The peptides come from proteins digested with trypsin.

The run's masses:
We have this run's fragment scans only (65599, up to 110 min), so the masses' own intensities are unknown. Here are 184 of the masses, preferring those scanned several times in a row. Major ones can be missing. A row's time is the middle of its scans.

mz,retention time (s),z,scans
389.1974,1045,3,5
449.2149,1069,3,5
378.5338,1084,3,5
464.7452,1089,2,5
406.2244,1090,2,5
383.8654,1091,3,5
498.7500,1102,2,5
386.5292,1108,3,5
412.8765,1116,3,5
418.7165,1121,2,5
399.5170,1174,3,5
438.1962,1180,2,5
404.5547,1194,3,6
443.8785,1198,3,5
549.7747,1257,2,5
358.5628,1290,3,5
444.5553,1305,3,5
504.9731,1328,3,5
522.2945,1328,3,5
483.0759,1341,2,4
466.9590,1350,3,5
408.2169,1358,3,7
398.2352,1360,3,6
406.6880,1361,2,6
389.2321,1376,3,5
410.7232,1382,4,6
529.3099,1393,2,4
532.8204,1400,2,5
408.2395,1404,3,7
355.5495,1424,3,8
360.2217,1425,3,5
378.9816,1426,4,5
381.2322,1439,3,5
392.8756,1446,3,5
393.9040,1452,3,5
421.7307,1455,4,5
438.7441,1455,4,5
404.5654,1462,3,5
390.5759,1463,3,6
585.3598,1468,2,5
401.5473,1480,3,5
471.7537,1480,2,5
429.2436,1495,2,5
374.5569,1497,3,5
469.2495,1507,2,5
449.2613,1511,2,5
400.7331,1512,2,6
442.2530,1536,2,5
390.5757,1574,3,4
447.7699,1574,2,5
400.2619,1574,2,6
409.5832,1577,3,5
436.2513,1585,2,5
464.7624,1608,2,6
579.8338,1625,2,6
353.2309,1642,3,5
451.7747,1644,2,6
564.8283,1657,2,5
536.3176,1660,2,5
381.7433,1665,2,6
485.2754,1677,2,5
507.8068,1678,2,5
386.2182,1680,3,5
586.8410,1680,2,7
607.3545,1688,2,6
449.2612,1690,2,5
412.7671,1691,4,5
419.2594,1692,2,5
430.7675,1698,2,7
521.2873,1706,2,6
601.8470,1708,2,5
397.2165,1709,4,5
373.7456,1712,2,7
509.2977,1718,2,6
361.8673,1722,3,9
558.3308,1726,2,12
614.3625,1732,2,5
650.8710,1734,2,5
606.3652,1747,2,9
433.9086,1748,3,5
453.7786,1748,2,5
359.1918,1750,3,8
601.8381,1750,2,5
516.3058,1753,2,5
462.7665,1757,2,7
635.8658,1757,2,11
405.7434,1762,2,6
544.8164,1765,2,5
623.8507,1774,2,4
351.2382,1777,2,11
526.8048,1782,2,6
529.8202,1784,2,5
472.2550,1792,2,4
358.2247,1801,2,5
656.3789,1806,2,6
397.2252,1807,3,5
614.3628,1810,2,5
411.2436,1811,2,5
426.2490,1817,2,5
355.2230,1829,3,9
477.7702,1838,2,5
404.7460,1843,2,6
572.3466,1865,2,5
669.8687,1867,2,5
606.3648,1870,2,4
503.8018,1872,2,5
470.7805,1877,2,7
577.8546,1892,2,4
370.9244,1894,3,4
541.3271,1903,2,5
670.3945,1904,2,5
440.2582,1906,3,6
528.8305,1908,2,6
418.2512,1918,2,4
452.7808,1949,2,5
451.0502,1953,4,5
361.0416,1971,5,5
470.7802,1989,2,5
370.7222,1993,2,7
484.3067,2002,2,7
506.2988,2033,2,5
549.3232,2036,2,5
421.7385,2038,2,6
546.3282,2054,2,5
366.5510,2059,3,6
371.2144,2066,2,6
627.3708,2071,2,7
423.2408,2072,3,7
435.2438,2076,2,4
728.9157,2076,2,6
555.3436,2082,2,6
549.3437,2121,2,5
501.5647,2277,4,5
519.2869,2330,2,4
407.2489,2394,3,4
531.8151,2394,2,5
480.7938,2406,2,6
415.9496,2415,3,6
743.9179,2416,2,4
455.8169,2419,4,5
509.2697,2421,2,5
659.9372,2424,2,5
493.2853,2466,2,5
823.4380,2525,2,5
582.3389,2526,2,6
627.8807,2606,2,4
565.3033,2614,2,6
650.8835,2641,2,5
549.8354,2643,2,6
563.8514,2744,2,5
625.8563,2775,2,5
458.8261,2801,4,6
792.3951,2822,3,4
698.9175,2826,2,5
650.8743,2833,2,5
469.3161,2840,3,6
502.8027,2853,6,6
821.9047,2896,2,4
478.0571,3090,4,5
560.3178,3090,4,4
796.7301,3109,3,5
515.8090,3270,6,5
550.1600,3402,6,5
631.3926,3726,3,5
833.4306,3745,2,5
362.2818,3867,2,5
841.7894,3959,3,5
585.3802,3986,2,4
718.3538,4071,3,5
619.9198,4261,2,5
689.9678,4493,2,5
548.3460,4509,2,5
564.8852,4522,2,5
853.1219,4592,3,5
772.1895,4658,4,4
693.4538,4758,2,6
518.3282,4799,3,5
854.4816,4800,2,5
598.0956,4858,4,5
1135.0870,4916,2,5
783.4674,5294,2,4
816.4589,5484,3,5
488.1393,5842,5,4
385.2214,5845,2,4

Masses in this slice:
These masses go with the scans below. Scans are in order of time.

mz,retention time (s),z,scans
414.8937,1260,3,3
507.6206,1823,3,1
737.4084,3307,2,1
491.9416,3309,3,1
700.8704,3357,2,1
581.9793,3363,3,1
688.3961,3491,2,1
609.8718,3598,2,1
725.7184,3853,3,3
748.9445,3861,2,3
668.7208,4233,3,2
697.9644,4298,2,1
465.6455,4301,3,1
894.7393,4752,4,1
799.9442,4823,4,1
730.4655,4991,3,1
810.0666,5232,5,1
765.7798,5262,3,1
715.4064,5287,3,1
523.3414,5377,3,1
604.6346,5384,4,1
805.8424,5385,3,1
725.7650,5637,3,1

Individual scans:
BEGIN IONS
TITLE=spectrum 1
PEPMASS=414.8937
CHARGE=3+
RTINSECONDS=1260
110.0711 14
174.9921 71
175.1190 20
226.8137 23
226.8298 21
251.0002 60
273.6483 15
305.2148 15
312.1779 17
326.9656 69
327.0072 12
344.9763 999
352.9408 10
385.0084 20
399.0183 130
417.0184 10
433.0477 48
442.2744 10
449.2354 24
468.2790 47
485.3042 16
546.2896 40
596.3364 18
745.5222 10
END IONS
Peptide: [+304.2071]-YQTPHHR (prob. 90%)
Ion assignments: 175.12: y1; 312.18: y2; 449.24: y3; 546.29: y4; 273.65: y4^2; 468.28: b1; 596.34: b2; 110.07: Imm-H; 305.21: cleaved tag

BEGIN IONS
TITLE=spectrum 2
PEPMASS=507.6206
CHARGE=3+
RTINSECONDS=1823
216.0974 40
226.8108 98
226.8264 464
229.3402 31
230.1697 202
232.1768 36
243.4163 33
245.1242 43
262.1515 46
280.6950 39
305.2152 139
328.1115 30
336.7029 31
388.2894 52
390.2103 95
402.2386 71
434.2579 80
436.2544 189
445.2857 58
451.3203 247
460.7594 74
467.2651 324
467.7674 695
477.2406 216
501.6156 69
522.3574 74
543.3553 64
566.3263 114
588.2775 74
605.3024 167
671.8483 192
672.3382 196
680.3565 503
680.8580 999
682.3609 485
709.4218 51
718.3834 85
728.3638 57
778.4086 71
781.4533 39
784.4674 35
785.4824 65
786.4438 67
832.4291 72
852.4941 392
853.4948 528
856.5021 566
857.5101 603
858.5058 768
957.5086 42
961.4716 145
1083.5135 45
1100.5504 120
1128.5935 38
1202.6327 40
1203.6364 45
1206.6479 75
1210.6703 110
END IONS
Peptide: [+304.2071]-VRENLQSQSR (prob. 90%)
Ion assignments: 262.15: y2; 390.21: y3; 477.24: y4; 605.30: y5; 718.38: y6; 832.43: y7; 961.47: y8; 280.70: b2^2; 402.24: b4^2; 566.33: b7^2; 245.12: y2-NH3; 588.28: y5-NH3; 1100.55: y9-NH3; 543.36: b2-NH3; 336.70: b3-NH3^2; 786.44: b4-NH3; 501.62: precursor-H2O^3; 305.22: cleaved tag

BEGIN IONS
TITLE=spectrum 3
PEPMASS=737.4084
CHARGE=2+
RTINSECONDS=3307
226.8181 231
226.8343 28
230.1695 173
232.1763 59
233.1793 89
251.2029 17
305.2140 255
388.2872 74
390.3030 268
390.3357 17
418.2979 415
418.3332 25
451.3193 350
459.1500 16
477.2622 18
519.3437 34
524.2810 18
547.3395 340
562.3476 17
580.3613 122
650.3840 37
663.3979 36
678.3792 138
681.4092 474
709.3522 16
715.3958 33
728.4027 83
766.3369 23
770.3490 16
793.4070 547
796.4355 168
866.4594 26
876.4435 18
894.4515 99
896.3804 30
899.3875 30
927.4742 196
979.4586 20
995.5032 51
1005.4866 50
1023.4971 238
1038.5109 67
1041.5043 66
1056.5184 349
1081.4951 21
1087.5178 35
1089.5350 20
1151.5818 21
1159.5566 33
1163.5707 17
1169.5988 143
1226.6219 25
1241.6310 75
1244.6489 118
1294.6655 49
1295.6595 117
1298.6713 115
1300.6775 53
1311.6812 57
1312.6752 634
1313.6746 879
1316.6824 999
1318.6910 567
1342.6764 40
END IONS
Peptide: [+304.2071]-IEMDTEK[+304.2071] (prob. 99%)
Ion assignments: 451.32: y1; 580.36: y2; 681.41: y3; 796.44: y4; 927.47: y5; 1056.52: y6; 418.30: b1; 547.34: b2; 678.38: b3; 793.41: b4; 894.45: b5; 1023.50: b6; 562.35: y2-H2O; 663.40: y3-H2O; 1038.51: y6-H2O; 876.44: b5-H2O; 1005.49: b6-H2O; 390.30: a1; 519.34: a2; 650.38: a3; 866.46: a5; 995.50: a6; 728.40: precursor-H2O^2; 305.21: cleaved tag

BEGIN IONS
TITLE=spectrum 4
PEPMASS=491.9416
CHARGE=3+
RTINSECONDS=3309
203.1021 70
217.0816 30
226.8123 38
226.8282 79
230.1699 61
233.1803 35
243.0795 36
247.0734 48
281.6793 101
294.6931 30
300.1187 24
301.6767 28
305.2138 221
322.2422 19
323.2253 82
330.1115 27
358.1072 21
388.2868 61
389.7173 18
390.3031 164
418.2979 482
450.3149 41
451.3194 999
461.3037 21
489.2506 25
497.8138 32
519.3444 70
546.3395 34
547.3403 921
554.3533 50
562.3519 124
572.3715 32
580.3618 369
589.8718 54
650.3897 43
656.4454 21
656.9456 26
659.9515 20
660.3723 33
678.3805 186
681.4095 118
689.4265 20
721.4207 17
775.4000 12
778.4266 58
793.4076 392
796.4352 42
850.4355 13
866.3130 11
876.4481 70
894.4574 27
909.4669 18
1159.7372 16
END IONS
Same neutral mass as scan 3, in a different charge state and at about the same time. The peaks in common include that scan's b2, b3, b4, b5, y1, y2, y3 and y4.
Peptide: [+304.2071]-IEMDTEK[+304.2071] (prob. 99%)
Ion assignments: 451.32: y1; 580.36: y2; 681.41: y3; 796.44: y4; 418.30: b1; 547.34: b2; 678.38: b3; 793.41: b4; 894.46: b5; 562.35: y2-H2O; 281.68: y2-H2O^2; 778.43: y4-H2O; 389.72: y4-H2O^2; 909.47: y5-H2O; 660.37: b3-H2O; 775.40: b4-H2O; 876.45: b5-H2O; 390.30: a1; 519.34: a2; 650.39: a3; 217.08: DT internal; 247.07: MD internal; 305.21: cleaved tag

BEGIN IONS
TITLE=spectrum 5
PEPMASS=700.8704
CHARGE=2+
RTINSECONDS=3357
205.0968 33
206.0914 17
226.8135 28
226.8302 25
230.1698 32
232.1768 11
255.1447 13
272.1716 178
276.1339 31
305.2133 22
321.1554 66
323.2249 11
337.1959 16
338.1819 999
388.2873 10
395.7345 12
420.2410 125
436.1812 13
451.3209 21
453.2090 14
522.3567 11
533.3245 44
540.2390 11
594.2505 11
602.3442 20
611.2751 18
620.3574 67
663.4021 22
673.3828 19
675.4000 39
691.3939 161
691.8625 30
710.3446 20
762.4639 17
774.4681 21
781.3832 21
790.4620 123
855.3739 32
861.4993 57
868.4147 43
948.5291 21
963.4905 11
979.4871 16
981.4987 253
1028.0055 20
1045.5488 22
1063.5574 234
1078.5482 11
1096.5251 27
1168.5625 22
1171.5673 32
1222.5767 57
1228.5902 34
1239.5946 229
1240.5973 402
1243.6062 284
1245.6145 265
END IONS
Peptide: [+304.2071]-DLSAVASDYR (prob. 99%)
Ion assignments: 338.18: y2; 453.21: y3; 540.24: y4; 611.28: y5; 710.34: y6; 781.38: y7; 868.41: y8; 981.50: y9; 420.24: b1; 533.32: b2; 620.36: b3; 691.39: b4; 790.46: b5; 861.50: b6; 948.53: b7; 1063.56: b8; 321.16: y2-NH3; 436.18: y3-NH3; 594.25: y5-NH3; 963.49: y9-H2O; 602.34: b3-H2O; 673.38: b4-H2O; 1045.55: b8-H2O; 663.40: a4; 762.46: a5; 691.86: precursor-H2O^2; 305.21: cleaved tag

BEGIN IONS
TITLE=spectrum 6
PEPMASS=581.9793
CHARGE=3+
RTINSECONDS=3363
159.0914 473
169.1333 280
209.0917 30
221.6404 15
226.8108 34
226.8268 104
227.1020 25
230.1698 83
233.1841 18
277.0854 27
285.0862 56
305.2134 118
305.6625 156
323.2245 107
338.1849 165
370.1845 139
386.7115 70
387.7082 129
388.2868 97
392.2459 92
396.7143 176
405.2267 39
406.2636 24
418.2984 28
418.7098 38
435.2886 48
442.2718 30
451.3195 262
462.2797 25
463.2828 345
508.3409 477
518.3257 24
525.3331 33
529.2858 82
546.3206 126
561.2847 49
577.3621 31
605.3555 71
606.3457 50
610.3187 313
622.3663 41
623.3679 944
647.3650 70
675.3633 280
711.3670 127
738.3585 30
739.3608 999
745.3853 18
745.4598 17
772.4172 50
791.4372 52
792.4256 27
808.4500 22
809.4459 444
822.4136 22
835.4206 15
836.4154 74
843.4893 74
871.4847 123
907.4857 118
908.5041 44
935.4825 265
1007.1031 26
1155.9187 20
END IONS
Peptide: [+304.2071]-SAM[+15.9949]EPVWN[+0.9840]GK[+304.2071] (prob. 99%)
Ion assignments: 451.32: y1; 508.34: y2; 623.37: y3; 809.45: y4; 405.23: y4^2; 392.25: b1; 463.28: b2; 610.32: b3; 739.36: b4; 836.42: b5; 935.48: b6; 605.36: y3-H2O; 606.35: y3-NH3; 791.44: y4-H2O; 792.43: y4-NH3; 396.71: y4-NH3^2; 546.32: b3-CH4SO; 675.36: b4-CH4SO; 772.42: b5-CH4SO; 871.48: b6-CH4SO; 435.29: a2; 711.37: a4; 907.49: a6; 209.09: EP-H2O internal; 227.10: EP internal; 277.09: M[+15.9949]E internal; 159.09: Imm-W; 305.21: cleaved tag

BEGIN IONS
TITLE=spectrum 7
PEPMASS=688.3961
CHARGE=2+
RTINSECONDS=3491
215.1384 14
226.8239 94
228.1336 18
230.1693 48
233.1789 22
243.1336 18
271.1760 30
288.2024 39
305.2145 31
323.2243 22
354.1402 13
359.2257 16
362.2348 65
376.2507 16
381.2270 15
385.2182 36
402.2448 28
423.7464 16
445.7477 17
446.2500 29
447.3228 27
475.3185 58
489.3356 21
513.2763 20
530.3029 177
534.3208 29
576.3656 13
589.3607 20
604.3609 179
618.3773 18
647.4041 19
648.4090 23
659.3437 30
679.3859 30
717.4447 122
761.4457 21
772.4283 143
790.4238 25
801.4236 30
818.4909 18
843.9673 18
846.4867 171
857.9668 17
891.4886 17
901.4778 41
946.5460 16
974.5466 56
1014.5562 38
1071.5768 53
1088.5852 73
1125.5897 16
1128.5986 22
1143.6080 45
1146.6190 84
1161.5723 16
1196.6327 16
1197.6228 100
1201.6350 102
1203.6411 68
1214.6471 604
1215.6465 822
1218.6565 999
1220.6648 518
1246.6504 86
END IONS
Peptide: [+304.2071]-GIELEQNLR (prob. 99%)
Ion assignments: 288.20: y2; 402.24: y3; 530.30: y4; 659.34: y5; 772.43: y6; 901.48: y7; 1014.56: y8; 362.23: b1; 475.32: b2; 604.36: b3; 717.44: b4; 846.49: b5; 974.55: b6; 1088.59: b7; 271.18: y2-NH3; 385.22: y3-NH3; 513.28: y4-NH3; 447.32: a2; 576.37: a3; 818.49: a5; 946.55: a6; 679.39: precursor-H2O^2; 305.21: cleaved tag

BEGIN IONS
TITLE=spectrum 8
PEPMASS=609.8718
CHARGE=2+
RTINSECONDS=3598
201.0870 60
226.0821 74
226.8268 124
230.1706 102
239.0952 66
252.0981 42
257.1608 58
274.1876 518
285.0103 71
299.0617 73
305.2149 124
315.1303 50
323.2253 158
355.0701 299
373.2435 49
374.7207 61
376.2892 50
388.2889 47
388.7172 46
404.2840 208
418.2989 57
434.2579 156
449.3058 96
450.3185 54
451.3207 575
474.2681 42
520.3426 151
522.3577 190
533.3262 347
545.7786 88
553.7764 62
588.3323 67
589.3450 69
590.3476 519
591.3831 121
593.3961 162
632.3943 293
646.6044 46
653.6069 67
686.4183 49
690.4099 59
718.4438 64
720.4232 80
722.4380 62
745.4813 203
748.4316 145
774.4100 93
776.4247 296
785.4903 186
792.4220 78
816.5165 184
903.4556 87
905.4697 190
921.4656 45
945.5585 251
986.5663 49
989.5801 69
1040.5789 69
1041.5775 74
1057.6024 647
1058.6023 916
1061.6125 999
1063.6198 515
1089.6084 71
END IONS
Peptide: [+304.2071]-EVVLAEVR (prob. 98%)
Ion assignments: 274.19: y2; 474.27: y4; 686.42: y6; 785.49: y7; 434.26: b1; 533.33: b2; 632.39: b3; 745.48: b4; 816.52: b5; 945.56: b6; 257.16: y2-NH3; 305.21: cleaved tag

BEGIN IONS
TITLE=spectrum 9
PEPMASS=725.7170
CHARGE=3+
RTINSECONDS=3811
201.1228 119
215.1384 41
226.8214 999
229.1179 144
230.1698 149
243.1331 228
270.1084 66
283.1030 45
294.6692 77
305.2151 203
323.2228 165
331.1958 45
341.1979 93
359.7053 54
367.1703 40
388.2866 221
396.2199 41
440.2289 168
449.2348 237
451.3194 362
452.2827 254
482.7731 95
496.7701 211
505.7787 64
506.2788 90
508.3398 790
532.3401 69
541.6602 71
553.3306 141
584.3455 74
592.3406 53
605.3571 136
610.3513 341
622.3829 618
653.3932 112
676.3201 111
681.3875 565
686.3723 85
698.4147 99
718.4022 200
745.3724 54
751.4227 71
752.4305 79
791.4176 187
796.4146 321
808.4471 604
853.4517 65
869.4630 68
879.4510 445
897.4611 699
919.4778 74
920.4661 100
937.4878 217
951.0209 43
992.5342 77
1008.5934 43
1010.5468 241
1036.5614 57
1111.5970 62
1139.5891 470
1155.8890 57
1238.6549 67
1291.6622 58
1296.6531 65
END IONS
Peptide: [+304.2071]-FTGAN[+0.9840]TLEVEGENGK[+304.2071] (prob. 99%)
Ion assignments: 451.32: y1; 508.34: y2; 622.38: y3; 751.42: y4; 808.45: y5; 937.49: y6; 1036.56: y7; 452.28: b1; 553.33: b2; 610.35: b3; 681.39: b4; 796.41: b5; 897.46: b6; 1010.55: b7; 1139.59: b8; 1238.65: b9; 605.36: y3-NH3; 791.42: y5-NH3; 919.48: y6-H2O; 920.47: y6-NH3; 592.34: b3-H2O; 879.45: b6-H2O; 992.53: b7-H2O; 653.39: a4; 869.46: a6; 1111.60: a8; 201.12: EV-CO internal; 215.14: TL internal; 229.12: EV internal; 243.13: LE internal; 305.22: cleaved tag

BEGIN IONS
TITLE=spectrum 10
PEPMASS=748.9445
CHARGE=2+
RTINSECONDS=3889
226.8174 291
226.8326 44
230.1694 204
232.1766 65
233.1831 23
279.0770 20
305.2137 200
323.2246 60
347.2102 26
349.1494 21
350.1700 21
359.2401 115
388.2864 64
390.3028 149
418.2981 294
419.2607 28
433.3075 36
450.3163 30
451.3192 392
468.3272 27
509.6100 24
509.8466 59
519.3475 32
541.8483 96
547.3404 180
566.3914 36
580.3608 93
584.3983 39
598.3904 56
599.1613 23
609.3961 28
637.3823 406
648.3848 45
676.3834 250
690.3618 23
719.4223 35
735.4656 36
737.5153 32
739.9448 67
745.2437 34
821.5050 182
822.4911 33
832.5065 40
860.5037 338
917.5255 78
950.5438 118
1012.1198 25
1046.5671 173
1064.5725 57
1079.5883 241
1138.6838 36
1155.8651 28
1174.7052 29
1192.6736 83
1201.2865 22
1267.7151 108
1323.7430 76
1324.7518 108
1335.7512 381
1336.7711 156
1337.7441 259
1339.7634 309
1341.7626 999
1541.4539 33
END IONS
Peptide: [+304.2071]-IEEALGEK[+304.2071] (prob. 99%)
Ion assignments: 451.32: y1; 580.36: y2; 637.38: y3; 821.51: y5; 950.54: y6; 1079.59: y7; 418.30: b1; 547.34: b2; 676.38: b3; 860.50: b5; 917.53: b6; 1046.57: b7; 433.31: y1-H2O; 390.30: a1; 519.35: a2; 648.38: a3; 832.51: a5; 739.94: precursor-H2O^2; 305.21: cleaved tag

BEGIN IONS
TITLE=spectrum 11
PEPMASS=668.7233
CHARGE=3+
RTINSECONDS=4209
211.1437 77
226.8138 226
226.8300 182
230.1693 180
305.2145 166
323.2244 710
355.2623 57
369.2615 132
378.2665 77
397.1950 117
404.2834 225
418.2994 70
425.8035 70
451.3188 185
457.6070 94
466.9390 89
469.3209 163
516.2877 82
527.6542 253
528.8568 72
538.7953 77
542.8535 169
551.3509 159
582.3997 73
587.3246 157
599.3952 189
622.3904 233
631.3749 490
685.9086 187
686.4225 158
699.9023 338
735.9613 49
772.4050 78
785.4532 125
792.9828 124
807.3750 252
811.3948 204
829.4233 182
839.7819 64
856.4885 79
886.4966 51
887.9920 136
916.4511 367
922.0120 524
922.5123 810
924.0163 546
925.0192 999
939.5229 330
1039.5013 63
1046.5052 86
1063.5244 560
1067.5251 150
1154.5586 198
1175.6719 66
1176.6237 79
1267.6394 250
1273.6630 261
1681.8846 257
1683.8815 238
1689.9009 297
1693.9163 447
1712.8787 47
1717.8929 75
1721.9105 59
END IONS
Peptide: [+304.2071]-K[+304.2071]LSFISSVNMNR (prob. 90%)
Ion assignments: 807.38: y7; 1067.53: y9; 1154.56: y10; 1267.64: y11; 369.26: b1^2; 425.80: b2^2; 469.32: b3^2; 542.85: b4^2; 599.40: b5^2; 686.42: b7^2; 735.96: b8^2; 792.98: b9^2; 305.21: cleaved tag

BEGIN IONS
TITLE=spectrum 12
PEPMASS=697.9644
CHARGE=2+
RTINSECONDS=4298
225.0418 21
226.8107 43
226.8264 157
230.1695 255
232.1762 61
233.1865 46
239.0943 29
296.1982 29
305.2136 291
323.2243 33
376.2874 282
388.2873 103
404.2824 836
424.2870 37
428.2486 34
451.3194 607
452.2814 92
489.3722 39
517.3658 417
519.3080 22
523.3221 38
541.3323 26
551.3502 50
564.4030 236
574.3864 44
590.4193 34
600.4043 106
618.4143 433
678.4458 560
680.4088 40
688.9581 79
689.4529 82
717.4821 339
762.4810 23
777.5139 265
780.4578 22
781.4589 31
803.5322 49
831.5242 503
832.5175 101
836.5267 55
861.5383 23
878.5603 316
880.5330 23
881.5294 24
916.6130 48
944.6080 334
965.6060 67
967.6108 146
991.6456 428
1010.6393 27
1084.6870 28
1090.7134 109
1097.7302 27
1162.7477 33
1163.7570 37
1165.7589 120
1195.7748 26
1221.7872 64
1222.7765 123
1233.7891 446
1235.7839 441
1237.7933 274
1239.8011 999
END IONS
Peptide: [+304.2071]-VLTVNIK[+304.2071] (prob. 99%)
Ion assignments: 451.32: y1; 564.40: y2; 678.45: y3; 777.51: y4; 878.56: y5; 991.65: y6; 404.28: b1; 517.37: b2; 618.41: b3; 717.48: b4; 831.52: b5; 944.61: b6; 861.54: y5-NH3; 600.40: b3-H2O; 376.29: a1; 489.37: a2; 590.42: a3; 803.53: a5; 916.61: a6; 688.96: precursor-H2O^2; 689.45: precursor-NH3^2; 428.25: LTVN internal; 305.21: cleaved tag

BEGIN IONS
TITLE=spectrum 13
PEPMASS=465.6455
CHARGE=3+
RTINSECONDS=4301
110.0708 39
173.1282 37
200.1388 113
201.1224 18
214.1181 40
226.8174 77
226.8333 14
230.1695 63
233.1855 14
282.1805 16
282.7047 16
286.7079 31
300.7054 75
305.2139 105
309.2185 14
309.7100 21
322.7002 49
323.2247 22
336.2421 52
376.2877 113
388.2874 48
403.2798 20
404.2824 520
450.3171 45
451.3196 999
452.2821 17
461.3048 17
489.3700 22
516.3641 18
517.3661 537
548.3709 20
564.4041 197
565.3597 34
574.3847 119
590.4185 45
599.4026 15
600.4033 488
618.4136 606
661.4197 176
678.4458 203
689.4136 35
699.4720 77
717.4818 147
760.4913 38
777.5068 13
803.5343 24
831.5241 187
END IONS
The same neutral mass as scan 12, in a different charge state and at about the same time. Shared peaks include that scan's b2, b3, b4, b5, y1, y2, y3 and y4.
Peptide: [+304.2071]-VLTVNIK[+304.2071] (prob. 99%)
Ion assignments: 451.32: y1; 564.40: y2; 282.70: y2^2; 678.45: y3; 777.51: y4; 404.28: b1; 517.37: b2; 618.41: b3; 717.48: b4; 831.52: b5; 661.42: y3-NH3; 760.49: y4-NH3; 600.40: b3-H2O; 699.47: b4-H2O; 376.29: a1; 489.37: a2; 590.42: a3; 803.53: a5; 173.13: TV-CO internal; 201.12: TV internal; 214.12: VN internal; 305.21: cleaved tag

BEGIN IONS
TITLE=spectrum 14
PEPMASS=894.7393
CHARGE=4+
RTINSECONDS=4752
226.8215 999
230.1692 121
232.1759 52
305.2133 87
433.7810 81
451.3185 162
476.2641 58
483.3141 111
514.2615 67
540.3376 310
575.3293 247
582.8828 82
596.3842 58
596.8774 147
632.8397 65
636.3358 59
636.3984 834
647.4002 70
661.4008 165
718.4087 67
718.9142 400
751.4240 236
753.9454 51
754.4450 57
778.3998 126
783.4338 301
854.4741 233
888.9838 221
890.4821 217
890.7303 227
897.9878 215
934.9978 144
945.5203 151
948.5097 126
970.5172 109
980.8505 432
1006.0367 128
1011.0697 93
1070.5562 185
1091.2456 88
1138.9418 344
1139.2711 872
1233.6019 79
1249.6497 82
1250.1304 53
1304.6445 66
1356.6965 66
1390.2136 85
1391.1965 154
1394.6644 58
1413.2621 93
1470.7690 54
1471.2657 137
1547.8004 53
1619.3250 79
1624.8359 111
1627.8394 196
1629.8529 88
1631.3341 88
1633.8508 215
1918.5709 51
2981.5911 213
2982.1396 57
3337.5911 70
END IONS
Peptide: [+304.2071]-EK[+304.2071]VNLEDEAASIIYQDREIN[+0.9840]GQK[+304.2071] (prob. 99%)
Ion assignments: 451.32: y1; 636.40: y3; 751.42: y4; 575.33: y7^2; 632.84: y8^2; 778.40: y10^2; 935.00: y13^2; 970.52: y14^2; 1006.04: y15^2; 1070.56: y16^2; 433.78: b2^2; 483.31: b3^2; 540.34: b4^2; 596.88: b5^2; 661.40: b6^2; 718.91: b7^2; 783.43: b8^2; 854.47: b10^2; 897.99: b11^2; 1011.07: b13^2; 1413.26: b19^2; 1470.77: b20^2; 980.85: b20^3; 888.98: b11-H2O^2; 945.52: b12-H2O^2; 890.48: precursor-NH3^4; 514.26: DREI internal; 305.21: cleaved tag; 890.73: precursor-NH3^4 iso1; 1471.27: b20^2 iso1

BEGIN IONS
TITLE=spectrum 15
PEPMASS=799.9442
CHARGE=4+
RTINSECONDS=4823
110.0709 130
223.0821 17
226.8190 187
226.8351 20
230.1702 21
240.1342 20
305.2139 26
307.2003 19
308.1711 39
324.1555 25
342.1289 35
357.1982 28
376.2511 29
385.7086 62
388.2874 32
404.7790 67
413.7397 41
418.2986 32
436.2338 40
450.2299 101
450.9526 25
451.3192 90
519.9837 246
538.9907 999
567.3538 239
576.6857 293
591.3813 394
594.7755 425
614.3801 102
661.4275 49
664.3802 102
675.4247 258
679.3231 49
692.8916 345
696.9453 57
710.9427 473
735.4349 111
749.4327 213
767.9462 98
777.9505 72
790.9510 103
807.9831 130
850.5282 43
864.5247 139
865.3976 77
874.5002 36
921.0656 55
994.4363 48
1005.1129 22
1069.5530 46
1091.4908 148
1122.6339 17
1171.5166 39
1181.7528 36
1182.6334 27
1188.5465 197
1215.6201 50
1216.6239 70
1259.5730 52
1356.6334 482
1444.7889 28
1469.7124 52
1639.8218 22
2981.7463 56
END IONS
Peptide: [+304.2071]-AK[+304.2071]PYLPAAHGLLPAPPEWASMSQR (prob. 99%)
Ion assignments: 679.32: y6; 865.40: y7; 994.44: y8; 1091.49: y9; 1188.55: y10; 594.78: y10^2; 1259.57: y11; 1356.63: y12; 1469.71: y13; 1639.82: y15; 376.25: b1; 404.78: b2^2; 1181.75: b5; 591.38: b5^2; 675.42: b7^2; 710.94: b8^2; 519.98: b9^3; 807.98: b10^2; 538.99: b10^3; 864.52: b11^2; 576.69: b11^3; 921.07: b12^2; 614.38: b12^3; 1005.11: b14^2; 1171.52: y10-NH3; 240.13: PAA internal; 308.17: HGL internal; 324.16: PPE internal; 110.07: Imm-H; 305.21: cleaved tag

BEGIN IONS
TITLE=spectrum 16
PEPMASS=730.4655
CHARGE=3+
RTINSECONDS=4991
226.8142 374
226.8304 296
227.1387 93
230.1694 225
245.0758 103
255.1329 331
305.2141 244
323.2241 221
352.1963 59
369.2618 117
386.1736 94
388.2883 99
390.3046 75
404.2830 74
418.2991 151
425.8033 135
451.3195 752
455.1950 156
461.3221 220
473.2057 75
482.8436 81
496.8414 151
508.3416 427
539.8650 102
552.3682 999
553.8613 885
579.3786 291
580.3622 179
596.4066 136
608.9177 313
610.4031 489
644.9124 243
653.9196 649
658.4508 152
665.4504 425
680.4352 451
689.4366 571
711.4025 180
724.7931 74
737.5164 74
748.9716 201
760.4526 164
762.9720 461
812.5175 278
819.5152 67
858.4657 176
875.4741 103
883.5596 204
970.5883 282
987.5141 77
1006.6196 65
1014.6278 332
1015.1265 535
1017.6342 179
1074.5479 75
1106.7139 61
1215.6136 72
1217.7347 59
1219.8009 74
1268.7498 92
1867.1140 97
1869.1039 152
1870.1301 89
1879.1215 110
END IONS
Peptide: [+304.2071]-K[+304.2071]LAANLSAFITK[+304.2071] (prob. 99%)
Ion assignments: 451.32: y1; 552.37: y2; 665.45: y3; 812.52: y4; 883.56: y5; 970.59: y6; 1268.75: y9; 737.52: b1; 369.26: b1^2; 425.80: b2^2; 461.32: b3^2; 496.84: b4^2; 1106.71: b5; 553.86: b5^2; 1219.80: b6; 610.40: b6^2; 653.92: b7^2; 689.44: b8^2; 762.97: b9^2; 819.52: b10^2; 644.91: b7-H2O^2; 680.44: b8-H2O^2; 724.79: precursor-NH3^3; 305.21: cleaved tag

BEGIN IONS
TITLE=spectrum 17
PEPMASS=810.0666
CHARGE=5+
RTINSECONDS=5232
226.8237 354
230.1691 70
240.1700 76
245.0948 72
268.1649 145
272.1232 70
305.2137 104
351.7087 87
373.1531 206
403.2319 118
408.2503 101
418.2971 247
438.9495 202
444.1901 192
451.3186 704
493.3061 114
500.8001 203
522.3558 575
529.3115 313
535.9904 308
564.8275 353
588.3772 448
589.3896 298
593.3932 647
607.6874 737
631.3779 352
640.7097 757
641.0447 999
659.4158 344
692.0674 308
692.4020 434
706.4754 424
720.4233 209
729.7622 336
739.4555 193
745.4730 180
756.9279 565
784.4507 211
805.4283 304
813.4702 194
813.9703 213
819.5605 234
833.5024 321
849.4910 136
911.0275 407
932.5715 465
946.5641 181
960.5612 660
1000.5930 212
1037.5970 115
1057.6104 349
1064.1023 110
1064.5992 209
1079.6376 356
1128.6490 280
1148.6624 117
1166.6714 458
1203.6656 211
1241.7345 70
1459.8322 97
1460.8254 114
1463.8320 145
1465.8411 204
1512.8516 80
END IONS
Peptide: [+304.2071]-IIVDK[+304.2071]HYQTNVPGIYAIGDVIAGPMLAHK[+304.2071] (prob. 99%)
Ion assignments: 451.32: y1; 588.38: y2; 659.42: y3; 1000.59: y6; 500.80: y6^2; 1057.61: y7; 529.31: y7^2; 1128.65: y8; 564.83: y8^2; 1241.73: y9; 1512.85: y12; 756.93: y12^2; 813.47: y13^2; 1064.10: y18^2; 418.30: b1; 745.47: b4; 589.39: b5^2; 438.95: b6^3; 739.46: b7^2; 493.31: b7^3; 535.99: b8^3; 911.03: b10^2; 607.69: b10^3; 960.56: b11^2; 640.71: b11^3; 1037.60: b13^2; 692.07: b13^3; 729.76: b14^3; 1459.83: b21^2; 1166.67: b15-H2O^2; 268.16: PGI internal; 272.12: GDV internal; 305.21: cleaved tag; 641.04: b11^3 iso1; 692.40: b13^3 iso1; 813.97: y13^2 iso1; 1064.60: y18^2 iso1
Further peaks fit a co-eluting peptide: [+304.2071]-TNVTLVFSPM[+15.9949]QALLAAK[+304.2071] [z=3] - 522.36: y2; 593.39: y3; 706.48: y4; 720.42: b4; 819.56: y5; 833.50: b5; 932.57: b6; 1079.64: b7

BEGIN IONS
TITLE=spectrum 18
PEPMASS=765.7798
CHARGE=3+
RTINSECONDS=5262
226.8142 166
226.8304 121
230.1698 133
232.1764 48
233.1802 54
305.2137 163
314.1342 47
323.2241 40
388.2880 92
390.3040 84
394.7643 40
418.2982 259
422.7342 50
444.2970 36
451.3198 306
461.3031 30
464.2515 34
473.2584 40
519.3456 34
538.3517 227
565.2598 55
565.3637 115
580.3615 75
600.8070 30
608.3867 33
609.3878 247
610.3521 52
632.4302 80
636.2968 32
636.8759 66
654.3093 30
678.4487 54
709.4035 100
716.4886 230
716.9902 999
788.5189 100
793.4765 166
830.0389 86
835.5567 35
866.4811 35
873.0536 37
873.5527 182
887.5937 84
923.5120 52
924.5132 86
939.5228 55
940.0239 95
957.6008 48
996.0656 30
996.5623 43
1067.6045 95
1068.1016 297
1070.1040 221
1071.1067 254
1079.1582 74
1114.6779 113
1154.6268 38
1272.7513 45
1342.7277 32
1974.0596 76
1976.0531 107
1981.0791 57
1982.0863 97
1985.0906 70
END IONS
Peptide: [+304.2071]-IFLDMVMK[+304.2071]EEK[+304.2071] (prob. 99%)
Ion assignments: 451.32: y1; 580.36: y2; 709.40: y3; 1272.75: y5; 636.88: y5^2; 939.52: y10^2; 418.30: b1; 565.36: b2; 678.45: b3; 793.48: b4; 924.51: b5; 1154.63: b7; 390.30: a1; 305.21: cleaved tag; 940.02: y10^2 iso1

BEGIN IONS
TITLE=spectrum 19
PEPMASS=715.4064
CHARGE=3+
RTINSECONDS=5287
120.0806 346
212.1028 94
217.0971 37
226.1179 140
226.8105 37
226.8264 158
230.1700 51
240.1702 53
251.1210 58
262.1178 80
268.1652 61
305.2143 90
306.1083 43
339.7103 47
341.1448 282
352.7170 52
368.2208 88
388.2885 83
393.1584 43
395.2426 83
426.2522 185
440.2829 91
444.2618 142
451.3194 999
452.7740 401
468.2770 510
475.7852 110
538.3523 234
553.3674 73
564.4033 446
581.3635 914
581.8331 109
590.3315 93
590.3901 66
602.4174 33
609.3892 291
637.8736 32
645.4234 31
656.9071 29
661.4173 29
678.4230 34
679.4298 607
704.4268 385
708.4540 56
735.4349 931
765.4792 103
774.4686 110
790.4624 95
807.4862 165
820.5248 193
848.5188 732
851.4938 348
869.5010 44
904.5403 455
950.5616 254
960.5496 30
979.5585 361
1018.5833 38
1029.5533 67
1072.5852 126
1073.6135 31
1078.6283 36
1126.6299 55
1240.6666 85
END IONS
Peptide: [+304.2071]-YLPGIMFNPQDIK[+304.2071] (prob. 99%)
Ion assignments: 451.32: y1; 564.40: y2; 679.43: y3; 807.49: y4; 904.54: y5; 452.77: y5^2; 1018.58: y6; 468.28: b1; 581.36: b2; 735.43: b4; 848.52: b5; 979.56: b6; 1126.63: b7; 1240.67: b8; 661.42: y3-H2O; 790.46: y4-NH3; 395.24: y4-H2O^2; 444.26: y5-NH3^2; 440.28: a1; 553.37: a2; 820.52: a5; 212.10: NP internal; 226.12: PQ internal; 262.12: FN internal; 268.17: LPG internal; 341.14: PQD internal; 393.16: MFN internal; 120.08: Imm-F; 305.21: cleaved tag

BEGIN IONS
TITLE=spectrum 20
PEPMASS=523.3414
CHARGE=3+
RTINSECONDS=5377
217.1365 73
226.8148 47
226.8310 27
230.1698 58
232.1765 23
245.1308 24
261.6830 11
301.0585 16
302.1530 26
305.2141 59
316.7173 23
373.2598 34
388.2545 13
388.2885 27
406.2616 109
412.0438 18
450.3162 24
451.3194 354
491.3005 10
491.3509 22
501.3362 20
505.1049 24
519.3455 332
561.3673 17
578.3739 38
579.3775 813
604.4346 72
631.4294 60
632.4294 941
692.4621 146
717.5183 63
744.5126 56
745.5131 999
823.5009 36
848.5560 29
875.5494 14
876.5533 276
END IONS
Peptide: [+304.2071]-TLLLMLGAK[+304.2071] (prob. 99%)
Ion assignments: 451.32: y1; 261.68: y2^2; 579.38: y3; 692.46: y4; 823.50: y5; 388.25: y8^3; 406.26: b1; 519.35: b2; 632.43: b3; 745.51: b4; 876.55: b5; 561.37: y3-H2O; 501.34: b2-H2O; 491.35: a2; 604.43: a3; 717.52: a4; 848.56: a5; 217.14: LM-CO internal; 245.13: LM internal; 302.15: MLG internal; 305.21: cleaved tag

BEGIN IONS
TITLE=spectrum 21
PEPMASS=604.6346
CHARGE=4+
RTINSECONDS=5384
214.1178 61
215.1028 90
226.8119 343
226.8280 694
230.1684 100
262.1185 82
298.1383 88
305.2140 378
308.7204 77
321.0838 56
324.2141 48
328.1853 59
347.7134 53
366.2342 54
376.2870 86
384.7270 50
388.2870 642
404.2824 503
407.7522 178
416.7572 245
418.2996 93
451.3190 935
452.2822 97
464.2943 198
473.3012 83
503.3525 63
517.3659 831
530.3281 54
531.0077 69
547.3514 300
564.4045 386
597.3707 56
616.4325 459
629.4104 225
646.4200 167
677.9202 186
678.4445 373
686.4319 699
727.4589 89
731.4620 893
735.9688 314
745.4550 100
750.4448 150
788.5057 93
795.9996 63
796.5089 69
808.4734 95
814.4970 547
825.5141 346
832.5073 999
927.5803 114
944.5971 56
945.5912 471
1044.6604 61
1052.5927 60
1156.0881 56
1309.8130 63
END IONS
Peptide: [+304.2071]-VIVDTLVNK[+304.2071]FNLK[+304.2071] (prob. 99%)
Ion assignments: 451.32: y1; 564.40: y2; 678.44: y3; 825.51: y4; 629.41: y5^2; 686.43: y6^2; 735.97: y7^2; 404.28: b1; 517.37: b2; 616.43: b3; 731.46: b4; 832.51: b5; 945.59: b6; 1044.66: b7; 796.00: b9^2; 677.92: y6-NH3^2; 727.46: y7-NH3^2; 814.50: b5-H2O; 927.58: b6-H2O; 376.29: a1; 214.12: VN internal; 215.10: VD internal; 262.12: FN internal; 328.19: IVD internal; 547.35: NK[+304.2071] internal; 646.42: VNK[+304.2071] internal; 305.21: cleaved tag

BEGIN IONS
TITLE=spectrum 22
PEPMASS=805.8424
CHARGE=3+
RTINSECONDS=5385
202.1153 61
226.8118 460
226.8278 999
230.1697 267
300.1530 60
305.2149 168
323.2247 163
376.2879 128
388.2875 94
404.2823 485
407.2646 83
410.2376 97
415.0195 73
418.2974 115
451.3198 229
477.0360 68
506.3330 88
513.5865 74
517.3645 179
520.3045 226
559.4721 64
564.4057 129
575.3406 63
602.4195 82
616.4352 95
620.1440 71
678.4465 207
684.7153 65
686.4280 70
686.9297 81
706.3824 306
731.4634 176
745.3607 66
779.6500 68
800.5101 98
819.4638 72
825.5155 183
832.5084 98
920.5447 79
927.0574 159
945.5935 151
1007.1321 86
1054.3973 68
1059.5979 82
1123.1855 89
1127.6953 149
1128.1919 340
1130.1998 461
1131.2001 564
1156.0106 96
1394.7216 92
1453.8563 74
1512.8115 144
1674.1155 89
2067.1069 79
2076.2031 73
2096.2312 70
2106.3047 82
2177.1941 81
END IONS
Same neutral mass as scan 21, in a different charge state and at about the same time. Shared peaks include that scan's b4, b5, b6, y1, y2, y3, y4 and y6^2.
Peptide: [+304.2071]-VIVDTLVNK[+304.2071]FNLK[+304.2071] (prob. 99%)
Ion assignments: 451.32: y1; 564.41: y2; 678.45: y3; 825.52: y4; 686.43: y6^2; 404.28: b1; 517.36: b2; 616.44: b3; 731.46: b4; 832.51: b5; 945.59: b6; 376.29: a1; 305.21: cleaved tag; 686.93: y6^2 iso1

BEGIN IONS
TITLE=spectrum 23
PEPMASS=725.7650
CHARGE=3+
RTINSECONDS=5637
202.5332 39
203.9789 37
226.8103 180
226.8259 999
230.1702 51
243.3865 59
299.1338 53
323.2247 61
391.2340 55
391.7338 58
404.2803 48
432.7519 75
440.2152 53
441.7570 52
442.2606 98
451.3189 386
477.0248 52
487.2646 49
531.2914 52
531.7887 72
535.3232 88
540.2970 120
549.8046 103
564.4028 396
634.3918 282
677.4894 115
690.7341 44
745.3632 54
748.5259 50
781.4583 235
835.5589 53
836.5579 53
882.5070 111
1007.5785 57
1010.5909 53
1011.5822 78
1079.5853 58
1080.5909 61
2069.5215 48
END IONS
Peptide: [+304.2071]-VMVFTQSLESAILK[+304.2071] as its M+1 isotope (prob. 99%)
Ion assignments: 451.32: y1; 564.40: y2; 677.49: y3; 748.53: y4; 835.56: y5; 404.28: b1; 535.32: b2; 634.39: b3; 781.46: b4; 882.51: b5; 1079.59: b7-H2O; 836.56: y5 iso1; 1080.59: b7-H2O iso1

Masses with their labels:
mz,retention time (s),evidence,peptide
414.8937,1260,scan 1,[+304.2071]-YQTPHHR
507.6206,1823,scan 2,[+304.2071]-VRENLQSQSR
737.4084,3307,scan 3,[+304.2071]-IEMDTEK[+304.2071]
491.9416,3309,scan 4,[+304.2071]-IEMDTEK[+304.2071]
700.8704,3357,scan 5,[+304.2071]-DLSAVASDYR
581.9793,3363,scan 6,[+304.2071]-SAM[+15.9949]EPVWN[+0.9840]GK[+304.2071]
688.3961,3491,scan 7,[+304.2071]-GIELEQNLR
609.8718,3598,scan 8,[+304.2071]-EVVLAEVR
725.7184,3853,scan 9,[+304.2071]-FTGAN[+0.9840]TLEVEGENGK[+304.2071]
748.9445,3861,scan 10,[+304.2071]-IEEALGEK[+304.2071]
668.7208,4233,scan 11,[+304.2071]-K[+304.2071]LSFISSVNMNR
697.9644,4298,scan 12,[+304.2071]-VLTVNIK[+304.2071]
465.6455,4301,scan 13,[+304.2071]-VLTVNIK[+304.2071]
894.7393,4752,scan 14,[+304.2071]-EK[+304.2071]VNLEDEAASIIYQDREIN[+0.9840]GQK[+304.2071]
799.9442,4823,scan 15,[+304.2071]-AK[+304.2071]PYLPAAHGLLPAPPEWASMSQR
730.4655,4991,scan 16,[+304.2071]-K[+304.2071]LAANLSAFITK[+304.2071]
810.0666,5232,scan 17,[+304.2071]-IIVDK[+304.2071]HYQTNVPGIYAIGDVIAGPMLAHK[+304.2071]
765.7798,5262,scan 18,[+304.2071]-IFLDMVMK[+304.2071]EEK[+304.2071]
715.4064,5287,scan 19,[+304.2071]-YLPGIMFNPQDIK[+304.2071]
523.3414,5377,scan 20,[+304.2071]-TLLLMLGAK[+304.2071]
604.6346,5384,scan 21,[+304.2071]-VIVDTLVNK[+304.2071]FNLK[+304.2071]
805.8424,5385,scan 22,[+304.2071]-VIVDTLVNK[+304.2071]FNLK[+304.2071]
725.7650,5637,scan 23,[+304.2071]-VMVFTQSLESAILK[+304.2071] as its M+1 isotope